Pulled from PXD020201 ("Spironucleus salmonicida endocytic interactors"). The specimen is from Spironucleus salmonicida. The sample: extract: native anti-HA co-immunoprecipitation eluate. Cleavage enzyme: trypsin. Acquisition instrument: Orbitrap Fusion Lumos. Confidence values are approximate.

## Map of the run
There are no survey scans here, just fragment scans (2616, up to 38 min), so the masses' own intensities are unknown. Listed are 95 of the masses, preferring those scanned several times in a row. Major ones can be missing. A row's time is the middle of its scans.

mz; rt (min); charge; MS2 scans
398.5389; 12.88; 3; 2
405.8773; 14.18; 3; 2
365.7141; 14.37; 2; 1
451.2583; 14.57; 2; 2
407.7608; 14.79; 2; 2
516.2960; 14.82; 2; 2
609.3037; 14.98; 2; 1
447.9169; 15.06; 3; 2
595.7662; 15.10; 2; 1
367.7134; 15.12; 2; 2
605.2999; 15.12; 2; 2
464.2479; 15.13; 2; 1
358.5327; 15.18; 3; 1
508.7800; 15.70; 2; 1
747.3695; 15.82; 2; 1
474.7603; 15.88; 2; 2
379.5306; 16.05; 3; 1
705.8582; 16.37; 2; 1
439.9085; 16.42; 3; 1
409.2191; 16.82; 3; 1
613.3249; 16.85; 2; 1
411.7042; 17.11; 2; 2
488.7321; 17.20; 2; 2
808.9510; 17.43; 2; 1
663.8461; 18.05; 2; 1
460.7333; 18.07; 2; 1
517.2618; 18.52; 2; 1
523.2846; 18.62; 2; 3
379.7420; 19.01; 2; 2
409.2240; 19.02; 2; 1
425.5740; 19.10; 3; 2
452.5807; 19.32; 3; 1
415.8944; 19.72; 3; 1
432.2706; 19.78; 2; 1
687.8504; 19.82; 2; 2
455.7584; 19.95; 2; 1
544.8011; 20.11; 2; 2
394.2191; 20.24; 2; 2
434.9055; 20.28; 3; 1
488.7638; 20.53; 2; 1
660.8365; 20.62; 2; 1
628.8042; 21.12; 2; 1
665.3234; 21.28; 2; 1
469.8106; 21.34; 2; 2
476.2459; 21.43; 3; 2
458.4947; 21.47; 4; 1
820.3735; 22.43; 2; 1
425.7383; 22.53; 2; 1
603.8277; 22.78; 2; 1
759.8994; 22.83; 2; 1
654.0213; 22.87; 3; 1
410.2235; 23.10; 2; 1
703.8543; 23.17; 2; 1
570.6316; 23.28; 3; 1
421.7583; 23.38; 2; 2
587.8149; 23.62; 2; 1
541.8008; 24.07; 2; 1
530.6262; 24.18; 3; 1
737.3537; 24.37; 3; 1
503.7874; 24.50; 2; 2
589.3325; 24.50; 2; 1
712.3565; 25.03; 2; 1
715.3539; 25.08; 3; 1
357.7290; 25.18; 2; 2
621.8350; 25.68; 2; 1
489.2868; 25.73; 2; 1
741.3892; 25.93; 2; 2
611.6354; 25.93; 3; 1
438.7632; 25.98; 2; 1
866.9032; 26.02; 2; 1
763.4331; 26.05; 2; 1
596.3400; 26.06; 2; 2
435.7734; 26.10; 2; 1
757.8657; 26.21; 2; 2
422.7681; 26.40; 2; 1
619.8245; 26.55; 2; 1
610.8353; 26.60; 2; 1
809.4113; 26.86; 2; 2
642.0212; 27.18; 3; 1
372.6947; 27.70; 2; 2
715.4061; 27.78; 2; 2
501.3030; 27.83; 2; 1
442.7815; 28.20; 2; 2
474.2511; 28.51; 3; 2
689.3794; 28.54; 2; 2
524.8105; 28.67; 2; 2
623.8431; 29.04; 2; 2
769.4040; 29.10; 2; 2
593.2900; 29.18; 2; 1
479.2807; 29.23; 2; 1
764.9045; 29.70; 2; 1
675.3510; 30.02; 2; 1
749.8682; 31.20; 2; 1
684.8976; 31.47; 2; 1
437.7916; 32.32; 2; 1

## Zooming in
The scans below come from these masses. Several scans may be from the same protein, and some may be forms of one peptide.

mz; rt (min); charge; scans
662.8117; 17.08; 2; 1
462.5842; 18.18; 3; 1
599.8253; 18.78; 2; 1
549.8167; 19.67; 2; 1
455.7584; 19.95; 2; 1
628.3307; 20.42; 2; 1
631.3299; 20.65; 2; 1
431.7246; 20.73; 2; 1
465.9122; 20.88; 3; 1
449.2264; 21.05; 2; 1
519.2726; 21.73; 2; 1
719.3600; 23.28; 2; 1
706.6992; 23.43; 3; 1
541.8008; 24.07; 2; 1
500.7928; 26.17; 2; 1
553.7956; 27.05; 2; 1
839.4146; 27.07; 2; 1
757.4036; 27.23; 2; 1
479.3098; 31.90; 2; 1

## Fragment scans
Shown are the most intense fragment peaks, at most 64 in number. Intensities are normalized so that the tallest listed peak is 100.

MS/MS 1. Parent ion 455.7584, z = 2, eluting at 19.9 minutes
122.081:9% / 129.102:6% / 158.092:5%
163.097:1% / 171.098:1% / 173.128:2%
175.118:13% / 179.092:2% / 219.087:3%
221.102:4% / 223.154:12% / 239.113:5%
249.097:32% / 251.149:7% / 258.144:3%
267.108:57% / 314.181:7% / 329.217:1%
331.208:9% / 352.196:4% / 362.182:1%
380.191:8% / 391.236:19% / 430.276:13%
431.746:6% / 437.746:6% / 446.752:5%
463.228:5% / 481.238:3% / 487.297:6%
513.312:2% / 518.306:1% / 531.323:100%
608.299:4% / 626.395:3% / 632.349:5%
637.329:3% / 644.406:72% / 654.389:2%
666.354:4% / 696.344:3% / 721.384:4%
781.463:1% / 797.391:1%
Interpreted peaks: 158.092 -> y1-NH3, 175.118 -> y1, 223.154 -> internal HI-CO, 239.113 -> a2, 249.097 -> b2-H2O, 251.149 -> internal HI, 258.144 -> internal TVG, 267.108 -> b2, 314.181 -> y3-NH3, 331.208 -> y3, 352.196 -> a3, 362.182 -> b3-H2O, 380.191 -> b3, 391.236 -> y7^2, 430.276 -> y4, 446.752 -> prec-H2O^2, 463.228 -> b4-H2O, 481.238 -> b4, 513.312 -> y5-H2O, 531.323 -> y5, 626.395 -> y6-H2O, 637.329 -> b6, 644.406 -> y6, 781.463 -> y7
Candidates: {"[Acetyl]-SHITVGVR": "99%"}
Protein: Kinesin-16 (SS50377_14521, V6LPB5)

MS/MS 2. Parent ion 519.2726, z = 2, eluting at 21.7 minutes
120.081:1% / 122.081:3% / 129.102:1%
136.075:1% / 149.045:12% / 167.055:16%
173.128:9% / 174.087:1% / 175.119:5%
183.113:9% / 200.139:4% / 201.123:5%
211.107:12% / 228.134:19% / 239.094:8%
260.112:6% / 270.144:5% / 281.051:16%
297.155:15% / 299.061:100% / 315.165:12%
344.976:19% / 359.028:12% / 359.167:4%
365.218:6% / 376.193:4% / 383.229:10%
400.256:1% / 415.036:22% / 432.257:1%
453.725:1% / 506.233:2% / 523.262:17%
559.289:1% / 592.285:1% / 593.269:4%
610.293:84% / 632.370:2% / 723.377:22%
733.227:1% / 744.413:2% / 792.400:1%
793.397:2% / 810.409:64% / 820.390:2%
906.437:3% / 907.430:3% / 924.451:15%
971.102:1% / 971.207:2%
Interpreted peaks: 120.081 -> immonium F, 173.128 -> internal SI-CO, 175.119 -> y1, 183.113 -> internal SI-H2O, 200.139 -> a2, 201.123 -> internal SI, 211.107 -> b2-NH3, 228.134 -> b2, 297.155 -> b3-H2O, 315.165 -> b3, 359.167 -> y3-NH3, 376.193 -> y3, 453.725 -> y8-H2O^2, 506.233 -> y4-NH3, 523.262 -> y4, 592.285 -> y5-H2O, 593.269 -> y5-NH3, 610.293 -> y5, 723.377 -> y6, 792.400 -> y7-H2O, 810.409 -> y7, 906.437 -> y8-H2O, 907.430 -> y8-NH3, 924.451 -> y8
Candidates: {"LNSISFSNR": "99%"}
Protein: Uncharacterized protein (SS50377_15783, V6LIE4)

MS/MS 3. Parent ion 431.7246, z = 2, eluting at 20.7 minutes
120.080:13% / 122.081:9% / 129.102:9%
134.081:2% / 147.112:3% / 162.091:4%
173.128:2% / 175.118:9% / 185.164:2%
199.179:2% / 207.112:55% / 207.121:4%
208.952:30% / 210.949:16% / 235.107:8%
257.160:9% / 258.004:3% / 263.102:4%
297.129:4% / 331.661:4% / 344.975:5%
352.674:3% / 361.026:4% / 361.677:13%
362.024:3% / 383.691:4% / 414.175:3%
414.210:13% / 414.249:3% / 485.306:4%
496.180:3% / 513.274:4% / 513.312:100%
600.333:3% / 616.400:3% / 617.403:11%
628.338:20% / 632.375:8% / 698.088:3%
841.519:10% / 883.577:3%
Interpreted peaks: 120.080 -> immonium F, 175.118 -> y1, 207.112 -> a2, 235.107 -> b2, 257.160 -> y4^2, 263.102 -> internal FD, 513.312 -> y4, 628.338 -> y5
Candidates: {"SFDPQIR": "65%"}
Protein: 26S proteasome regulatory subunit (SS50377_13768, V6LZD4), if the peptide is right

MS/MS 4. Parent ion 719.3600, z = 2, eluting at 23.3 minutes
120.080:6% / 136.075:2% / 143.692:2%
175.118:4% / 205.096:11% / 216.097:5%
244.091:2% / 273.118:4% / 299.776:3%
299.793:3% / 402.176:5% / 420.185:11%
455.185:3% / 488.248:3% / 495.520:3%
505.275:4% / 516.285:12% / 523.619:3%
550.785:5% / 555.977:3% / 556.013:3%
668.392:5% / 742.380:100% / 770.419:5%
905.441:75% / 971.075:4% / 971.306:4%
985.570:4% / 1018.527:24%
Interpreted peaks: 120.080 -> immonium F, 136.075 -> immonium Y, 175.118 -> y1, 205.096 -> b2, 216.097 -> internal SQ, 244.091 -> internal EN, 273.118 -> internal GSQ, 402.176 -> b4-H2O, 420.185 -> b4, 455.185 -> internal PENN, 516.285 -> y4, 742.380 -> y6, 905.441 -> y7, 1018.527 -> y8
Candidates: {"FGSQIYPENNIR": "99%"}
Protein: Rab family GTPase (SS50377_23347, A0A9P8S0H6)

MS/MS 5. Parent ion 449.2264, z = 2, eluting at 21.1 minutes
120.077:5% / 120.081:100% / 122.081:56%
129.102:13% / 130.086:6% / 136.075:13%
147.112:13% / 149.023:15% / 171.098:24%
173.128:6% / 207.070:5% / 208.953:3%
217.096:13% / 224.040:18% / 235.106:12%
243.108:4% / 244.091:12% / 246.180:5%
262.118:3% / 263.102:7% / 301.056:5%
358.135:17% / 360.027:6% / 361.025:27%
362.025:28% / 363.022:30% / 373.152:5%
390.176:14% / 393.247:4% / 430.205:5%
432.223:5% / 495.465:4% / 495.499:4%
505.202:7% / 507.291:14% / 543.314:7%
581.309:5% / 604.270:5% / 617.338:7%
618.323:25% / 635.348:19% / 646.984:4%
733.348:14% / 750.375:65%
Interpreted peaks: 120.081 -> immonium F, 129.102 -> y1-H2O, 130.086 -> y1-NH3, 147.112 -> y1, 235.106 -> a2, 243.108 -> internal QN, 244.091 -> internal DQ, 246.180 -> y2, 262.118 -> internal NF, 263.102 -> b2, 358.135 -> internal DQN, 373.152 -> b3-H2O, 390.176 -> internal QNF, 393.247 -> y3, 505.202 -> b4, 507.291 -> y4, 618.323 -> y5-NH3, 635.348 -> y5, 733.348 -> y6-NH3, 750.375 -> y6
Candidates: {"FDQNFVK": "99%"}
Protein: Uncharacterized protein (SS50377_15783, V6LIE4)

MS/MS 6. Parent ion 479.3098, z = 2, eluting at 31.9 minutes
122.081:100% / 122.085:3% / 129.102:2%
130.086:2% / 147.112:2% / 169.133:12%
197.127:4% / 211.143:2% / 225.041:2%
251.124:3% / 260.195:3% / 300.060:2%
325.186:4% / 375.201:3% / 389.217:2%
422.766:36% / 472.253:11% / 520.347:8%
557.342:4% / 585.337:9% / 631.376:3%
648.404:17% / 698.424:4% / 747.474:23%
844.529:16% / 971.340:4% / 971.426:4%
Interpreted peaks: 129.102 -> y1-H2O, 130.086 -> y1-NH3, 147.112 -> y1, 169.133 -> internal PV-CO, 197.127 -> internal PV, 211.143 -> b2, 260.195 -> y2, 325.186 -> internal PVQ, 375.201 -> internal VQF, 389.217 -> internal QFL, 422.766 -> y7^2, 472.253 -> internal PVQF, 520.347 -> y4, 557.342 -> a5, 585.337 -> b5, 631.376 -> y5-NH3, 648.404 -> y5, 698.424 -> b6, 747.474 -> y6, 844.529 -> y7
Candidates: {"LPVQFLLK": "99%"}
Protein: Uncharacterized protein (SS50377_15783, V6LIE4)

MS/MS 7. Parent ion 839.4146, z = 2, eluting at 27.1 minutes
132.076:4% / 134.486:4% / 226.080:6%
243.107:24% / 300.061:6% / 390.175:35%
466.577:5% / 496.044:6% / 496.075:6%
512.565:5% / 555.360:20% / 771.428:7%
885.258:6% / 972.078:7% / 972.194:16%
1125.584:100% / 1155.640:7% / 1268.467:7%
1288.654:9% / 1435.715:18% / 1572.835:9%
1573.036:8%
Interpreted peaks: 226.080 -> b2-NH3, 243.107 -> b2, 390.175 -> b3, 555.360 -> y5, 771.428 -> y7, 1125.584 -> y10, 1288.654 -> y11, 1435.715 -> y12
Candidates: {"NQFYPEQTDGILPR": "90%"}
Protein: Kinesin-like protein (SS50377_16799, V6LG00)

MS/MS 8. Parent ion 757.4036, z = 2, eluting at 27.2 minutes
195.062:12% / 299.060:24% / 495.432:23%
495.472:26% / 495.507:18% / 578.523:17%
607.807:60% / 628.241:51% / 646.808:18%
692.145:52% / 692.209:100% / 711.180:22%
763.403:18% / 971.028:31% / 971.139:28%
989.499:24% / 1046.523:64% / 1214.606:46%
Interpreted peaks: no assignments
Candidates: no reliable match

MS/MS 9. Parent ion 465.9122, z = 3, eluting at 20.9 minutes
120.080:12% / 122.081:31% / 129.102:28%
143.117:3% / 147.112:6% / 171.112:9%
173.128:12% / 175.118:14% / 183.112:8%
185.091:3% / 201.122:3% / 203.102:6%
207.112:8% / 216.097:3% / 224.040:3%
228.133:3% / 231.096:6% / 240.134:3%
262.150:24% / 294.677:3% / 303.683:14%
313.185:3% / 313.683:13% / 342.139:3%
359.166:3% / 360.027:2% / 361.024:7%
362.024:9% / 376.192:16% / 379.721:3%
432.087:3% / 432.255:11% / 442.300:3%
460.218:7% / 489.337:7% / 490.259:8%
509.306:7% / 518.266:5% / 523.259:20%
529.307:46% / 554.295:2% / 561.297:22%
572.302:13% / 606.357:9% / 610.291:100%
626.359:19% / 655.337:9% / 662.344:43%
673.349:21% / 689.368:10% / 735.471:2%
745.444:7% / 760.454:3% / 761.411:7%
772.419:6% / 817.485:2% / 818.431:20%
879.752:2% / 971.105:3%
Relative to scan 2, the neutral mass is about 358.18 Da heavier. Recurring here: scan 2's y1, y3, y4 and y5. Moved by the same mass: that scan's b3 to 673.349 (b6 here).
Interpreted peaks: 120.080 -> immonium F, 175.118 -> y1, 203.102 -> a2, 231.096 -> b2, 359.166 -> y3-NH3, 376.192 -> y3, 523.259 -> y4, 610.291 -> y5, 655.337 -> b6-H2O, 673.349 -> b6
Candidates: {"TEKLNSISFSNR": "99%"}
Protein: Uncharacterized protein (SS50377_15783, V6LIE4)

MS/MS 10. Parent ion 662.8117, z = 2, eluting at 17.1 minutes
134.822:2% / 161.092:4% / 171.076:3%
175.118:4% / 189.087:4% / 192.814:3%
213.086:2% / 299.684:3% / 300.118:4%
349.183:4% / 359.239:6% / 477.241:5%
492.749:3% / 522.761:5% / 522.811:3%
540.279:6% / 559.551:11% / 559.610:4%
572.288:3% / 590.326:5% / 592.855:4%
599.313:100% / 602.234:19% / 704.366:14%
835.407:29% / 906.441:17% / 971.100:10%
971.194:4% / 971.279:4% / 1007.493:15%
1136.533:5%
Interpreted peaks: 161.092 -> a2, 171.076 -> b2-H2O, 175.118 -> y1, 189.087 -> b2, 300.118 -> b3-H2O, 349.183 -> y3, 477.241 -> y4, 590.326 -> y5, 704.366 -> y6, 835.407 -> y7, 906.441 -> y8, 1007.493 -> y9, 1136.533 -> y10
Candidates: {"TSETAMNIQSSR": "99%"}
Protein: Kinesin-16 (SS50377_14521, V6LPB5)

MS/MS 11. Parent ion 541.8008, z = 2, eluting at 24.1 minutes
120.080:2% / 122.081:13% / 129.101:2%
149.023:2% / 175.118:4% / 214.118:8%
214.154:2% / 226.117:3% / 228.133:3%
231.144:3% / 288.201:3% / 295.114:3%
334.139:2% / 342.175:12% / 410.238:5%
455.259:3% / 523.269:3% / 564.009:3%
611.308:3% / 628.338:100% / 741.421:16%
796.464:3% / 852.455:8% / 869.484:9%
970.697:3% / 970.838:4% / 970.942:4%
Interpreted peaks: 175.118 -> y1, 214.118 -> b3, 226.117 -> internal PQ, 228.133 -> internal VQ, 342.175 -> b4, 455.259 -> b5, 611.308 -> y5-NH3, 628.338 -> y5, 741.421 -> y6, 852.455 -> y7-NH3, 869.484 -> y7
Candidates: {"GGVQIPQIDR": "90%"}
Protein: Uncharacterized protein (SS50377_15783, V6LIE4)

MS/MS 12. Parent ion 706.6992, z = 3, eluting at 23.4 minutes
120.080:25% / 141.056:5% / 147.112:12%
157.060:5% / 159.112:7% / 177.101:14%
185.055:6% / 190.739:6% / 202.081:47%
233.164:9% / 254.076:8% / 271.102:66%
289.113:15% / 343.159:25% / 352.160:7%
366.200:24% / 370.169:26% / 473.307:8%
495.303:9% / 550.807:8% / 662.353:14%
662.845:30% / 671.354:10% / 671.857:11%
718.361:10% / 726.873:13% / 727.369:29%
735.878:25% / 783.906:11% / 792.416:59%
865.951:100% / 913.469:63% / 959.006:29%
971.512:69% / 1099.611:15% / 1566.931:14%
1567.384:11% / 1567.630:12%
Interpreted peaks: 120.080 -> immonium F, 147.112 -> y1, 185.055 -> b2-NH3, 202.081 -> b2, 271.102 -> b3-H2O, 289.113 -> b3, 370.169 -> b4-H2O, 473.307 -> y4, 662.353 -> y12-H2O^2, 662.845 -> y12-NH3^2, 671.354 -> y12^2, 671.857 -> y12^2 iso1, 726.873 -> y13-H2O^2, 727.369 -> y13-NH3^2, 735.878 -> y13^2, 783.906 -> y14-NH3^2, 792.416 -> y14^2, 865.951 -> y15^2, 959.006 -> y17^2, 971.512 -> y9, 1099.611 -> y10
Candidates: {"SNSVFLEQNKGPNTENLVK": "99%"}
Protein: Kinesin-like protein (SS50377_16799, V6LG00)

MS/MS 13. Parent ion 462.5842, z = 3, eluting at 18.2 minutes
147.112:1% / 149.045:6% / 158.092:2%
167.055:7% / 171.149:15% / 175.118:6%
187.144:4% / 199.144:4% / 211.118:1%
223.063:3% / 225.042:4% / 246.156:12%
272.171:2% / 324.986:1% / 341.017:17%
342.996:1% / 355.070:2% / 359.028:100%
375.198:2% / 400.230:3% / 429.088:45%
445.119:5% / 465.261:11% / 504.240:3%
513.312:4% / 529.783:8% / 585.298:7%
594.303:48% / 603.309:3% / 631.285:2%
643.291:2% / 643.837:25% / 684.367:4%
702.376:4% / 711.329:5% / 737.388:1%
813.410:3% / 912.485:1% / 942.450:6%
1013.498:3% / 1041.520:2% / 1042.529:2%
Interpreted peaks: 158.092 -> y1-NH3, 171.149 -> a2, 175.118 -> y1, 199.144 -> b2, 246.156 -> y2, 375.198 -> y3, 465.261 -> y8^2, 504.240 -> y4, 529.783 -> y9^2, 585.298 -> y5-H2O, 594.303 -> y10^2, 603.309 -> y5, 643.837 -> y11^2, 684.367 -> b6, 702.376 -> y6, 912.485 -> y8-NH3
Candidates: {"VVEEARVVEEAR": "99%"}
Protein: Rab family GTPase (SS50377_23347, A0A9P8S0H6)

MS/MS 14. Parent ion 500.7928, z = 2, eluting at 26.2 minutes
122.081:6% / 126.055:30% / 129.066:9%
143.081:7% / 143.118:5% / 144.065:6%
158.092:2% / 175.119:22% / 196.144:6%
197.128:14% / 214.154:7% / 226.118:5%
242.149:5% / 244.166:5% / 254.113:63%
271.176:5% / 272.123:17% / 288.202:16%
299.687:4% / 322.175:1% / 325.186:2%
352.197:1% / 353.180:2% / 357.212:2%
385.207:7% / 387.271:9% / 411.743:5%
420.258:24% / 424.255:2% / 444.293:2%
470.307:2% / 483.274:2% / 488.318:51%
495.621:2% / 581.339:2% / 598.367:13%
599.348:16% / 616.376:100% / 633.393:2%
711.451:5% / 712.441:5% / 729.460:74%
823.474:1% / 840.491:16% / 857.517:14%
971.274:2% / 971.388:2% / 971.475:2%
Interpreted peaks: 144.065 -> b1, 158.092 -> y1-NH3, 175.119 -> y1, 214.154 -> internal QI-CO, 242.149 -> internal QI, 254.113 -> b2-H2O, 271.176 -> y2-NH3, 272.123 -> b2, 288.202 -> y2, 299.687 -> y5-H2O^2, 357.212 -> a3, 385.207 -> b3, 387.271 -> y3, 420.258 -> y7-H2O^2, 470.307 -> y4-H2O, 488.318 -> y4, 598.367 -> y5-H2O, 599.348 -> y5-NH3, 616.376 -> y5, 711.451 -> y6-H2O, 729.460 -> y6, 840.491 -> y7-NH3, 857.517 -> y7
Candidates: {"[Acetyl]-TQIQTVIR": "99%"}
Protein: Kinesin-like protein (SS50377_16799, V6LG00)

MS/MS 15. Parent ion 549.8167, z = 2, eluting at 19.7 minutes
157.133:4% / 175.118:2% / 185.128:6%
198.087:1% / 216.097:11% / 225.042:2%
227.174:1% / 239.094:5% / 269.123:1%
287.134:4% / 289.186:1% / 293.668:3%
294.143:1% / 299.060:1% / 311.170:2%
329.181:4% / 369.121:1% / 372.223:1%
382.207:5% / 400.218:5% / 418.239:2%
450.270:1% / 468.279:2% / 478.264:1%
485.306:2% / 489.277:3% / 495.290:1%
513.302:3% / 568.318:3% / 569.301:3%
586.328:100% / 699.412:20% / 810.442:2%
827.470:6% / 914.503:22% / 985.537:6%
Interpreted peaks: 157.133 -> a2, 175.118 -> y1, 185.128 -> b2, 198.087 -> internal SQ-H2O, 216.097 -> internal SQ, 269.123 -> internal ASQ-H2O, 287.134 -> internal ASQ, 293.668 -> y6^2, 311.170 -> internal SQL-H2O, 329.181 -> internal SQL, 372.223 -> a4, 382.207 -> b4-H2O, 400.218 -> b4, 418.239 -> y4, 485.306 -> a5, 489.277 -> y5, 495.290 -> b5-H2O, 513.302 -> b5, 568.318 -> y6-H2O, 569.301 -> y6-NH3, 586.328 -> y6, 699.412 -> y7, 810.442 -> y8-NH3, 827.470 -> y8, 914.503 -> y9, 985.537 -> y10
Candidates: {"LASQLPAGSVR": "99%"}
Protein: Uncharacterized protein (SS50377_15783, V6LIE4)

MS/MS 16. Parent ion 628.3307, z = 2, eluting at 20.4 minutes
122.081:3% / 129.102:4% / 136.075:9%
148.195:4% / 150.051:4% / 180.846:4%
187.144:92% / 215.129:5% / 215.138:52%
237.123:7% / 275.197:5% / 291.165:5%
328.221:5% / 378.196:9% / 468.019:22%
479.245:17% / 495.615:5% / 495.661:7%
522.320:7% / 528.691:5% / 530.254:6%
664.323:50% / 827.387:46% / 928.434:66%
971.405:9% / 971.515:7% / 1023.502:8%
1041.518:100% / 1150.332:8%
Interpreted peaks: 129.102 -> y1-H2O, 136.075 -> immonium Y, 187.144 -> a2, 215.138 -> b2, 291.165 -> y3, 328.221 -> b3, 378.196 -> y4, 479.245 -> y5, 664.323 -> y7, 827.387 -> y8, 928.434 -> y9, 1023.502 -> y10-H2O, 1041.518 -> y10
Candidates: {"TILTYGQTSSGK": "99%"}
Protein: Kinesin-like protein (SS50377_16799, V6LG00)

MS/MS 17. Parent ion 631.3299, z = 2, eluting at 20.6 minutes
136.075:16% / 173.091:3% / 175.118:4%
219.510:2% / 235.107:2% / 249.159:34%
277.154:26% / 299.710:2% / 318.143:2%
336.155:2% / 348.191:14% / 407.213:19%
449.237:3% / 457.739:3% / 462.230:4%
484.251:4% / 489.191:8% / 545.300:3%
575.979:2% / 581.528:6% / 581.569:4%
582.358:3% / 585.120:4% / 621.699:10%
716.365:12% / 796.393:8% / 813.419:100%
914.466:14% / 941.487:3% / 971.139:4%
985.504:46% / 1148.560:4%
Interpreted peaks: 136.075 -> immonium Y, 173.091 -> internal AT, 175.118 -> y1, 235.107 -> internal YA, 249.159 -> a2, 277.154 -> b2, 318.143 -> internal YAT-H2O, 336.155 -> internal YAT, 348.191 -> b3, 407.213 -> y7^2, 449.237 -> b4, 457.739 -> y8^2, 484.251 -> y9-H2O^2, 545.300 -> y4, 716.365 -> y6, 796.393 -> y7-NH3, 813.419 -> y7, 914.466 -> y8, 985.504 -> y9, 1148.560 -> y10
Candidates: {"LYATPGNLQER": "99%"}
Protein: 26S proteasome regulatory subunit (SS50377_13768, V6LZD4)

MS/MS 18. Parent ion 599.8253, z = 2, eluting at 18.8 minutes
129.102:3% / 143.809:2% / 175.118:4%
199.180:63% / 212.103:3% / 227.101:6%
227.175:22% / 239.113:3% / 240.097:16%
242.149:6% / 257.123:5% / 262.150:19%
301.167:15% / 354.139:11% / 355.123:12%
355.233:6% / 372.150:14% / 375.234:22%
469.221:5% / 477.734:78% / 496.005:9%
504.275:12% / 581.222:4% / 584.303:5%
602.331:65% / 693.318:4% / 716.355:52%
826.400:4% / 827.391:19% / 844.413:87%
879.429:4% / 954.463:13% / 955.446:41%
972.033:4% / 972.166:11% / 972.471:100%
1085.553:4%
Interpreted peaks: 175.118 -> y1, 199.180 -> a2, 227.101 -> internal PE, 227.175 -> b2, 242.149 -> internal IQ, 257.123 -> internal QQ, 262.150 -> y2, 301.167 -> y5^2, 355.233 -> b3, 372.150 -> internal QQD, 375.234 -> y3, 477.734 -> y8-H2O^2, 504.275 -> y4, 584.303 -> y5-NH3, 716.355 -> y6, 826.400 -> y7-H2O, 827.391 -> y7-NH3, 844.413 -> y7, 954.463 -> y8-H2O, 955.446 -> y8-NH3, 972.471 -> y8, 1085.553 -> y9
Candidates: {"LIQQDPEISR": "99%"}
Protein: Uncharacterized protein (SS50377_15783, V6LIE4)

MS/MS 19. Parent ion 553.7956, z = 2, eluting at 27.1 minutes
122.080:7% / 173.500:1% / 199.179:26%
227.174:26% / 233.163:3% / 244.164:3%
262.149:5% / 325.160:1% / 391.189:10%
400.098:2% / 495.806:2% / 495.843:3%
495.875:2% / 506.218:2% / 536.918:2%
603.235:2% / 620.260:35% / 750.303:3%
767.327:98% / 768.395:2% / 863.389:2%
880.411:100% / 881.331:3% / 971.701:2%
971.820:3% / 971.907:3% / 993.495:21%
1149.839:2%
Interpreted peaks: 199.179 -> a2, 227.174 -> b2, 262.149 -> y2, 391.189 -> y3, 506.218 -> y4, 603.235 -> y5-NH3, 620.260 -> y5, 750.303 -> y6-NH3, 767.327 -> y6, 863.389 -> y7-NH3, 880.411 -> y7, 993.495 -> y8
Candidates: {"ILIFNDESR": "99%"}
Protein: Uncharacterized protein (SS50377_15783, V6LIE4)

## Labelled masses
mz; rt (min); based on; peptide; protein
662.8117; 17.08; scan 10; TSETAMNIQSSR; Kinesin-16 (V6LPB5)
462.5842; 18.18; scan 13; VVEEARVVEEAR; Rab family GTPase (A0A9P8S0H6)
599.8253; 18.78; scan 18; LIQQDPEISR; Uncharacterized protein (V6LIE4)
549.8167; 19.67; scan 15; LASQLPAGSVR; Uncharacterized protein (V6LIE4)
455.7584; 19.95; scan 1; [Acetyl]-SHITVGVR; Kinesin-16 (V6LPB5)
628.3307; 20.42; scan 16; TILTYGQTSSGK; Kinesin-like protein (V6LG00)
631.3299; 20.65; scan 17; LYATPGNLQER; 26S proteasome regulatory subunit (V6LZD4)
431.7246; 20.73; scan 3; SFDPQIR (uncertain); 26S proteasome regulatory subunit (V6LZD4), if the peptide is right
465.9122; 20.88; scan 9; TEKLNSISFSNR; Uncharacterized protein (V6LIE4)
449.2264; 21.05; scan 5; FDQNFVK; Uncharacterized protein (V6LIE4)
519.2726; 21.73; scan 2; LNSISFSNR; Uncharacterized protein (V6LIE4)
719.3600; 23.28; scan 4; FGSQIYPENNIR; Rab family GTPase (A0A9P8S0H6)
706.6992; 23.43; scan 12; SNSVFLEQNKGPNTENLVK; Kinesin-like protein (V6LG00)
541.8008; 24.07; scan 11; GGVQIPQIDR; Uncharacterized protein (V6LIE4)
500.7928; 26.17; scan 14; [Acetyl]-TQIQTVIR; Kinesin-like protein (V6LG00)
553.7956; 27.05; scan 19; ILIFNDESR; Uncharacterized protein (V6LIE4)
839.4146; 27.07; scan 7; NQFYPEQTDGILPR; Kinesin-like protein (V6LG00)
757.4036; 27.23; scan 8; not assigned; -
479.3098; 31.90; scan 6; LPVQFLLK; Uncharacterized protein (V6LIE4)

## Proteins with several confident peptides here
- Scans 1 and 10: 2 peptides of Kinesin-16 (SS50377_14521, V6LPB5). These scans cover residues 2-9 and 188-199 of its 626 residues.
- Scans 2, 5, 6, 9, 11, 15, 18 and 19: 8 peptides of Uncharacterized protein (SS50377_15783, V6LIE4). These scans cover residues 9-17, 258-269, 342-351, 421-430, 536-542, 548-555 and 739-749 of its 785 residues.
- Scans 4 and 13: 2 peptides of Rab family GTPase (SS50377_23347, A0A9P8S0H6). These scans cover residues 209-220 and 421-432 of its 628 residues.
- Scans 7, 12, 14 and 16: 4 peptides of Kinesin-like protein (SS50377_16799, V6LG00). These scans cover residues 2-9, 81-92, 109-122 and 412-430 of its 625 residues.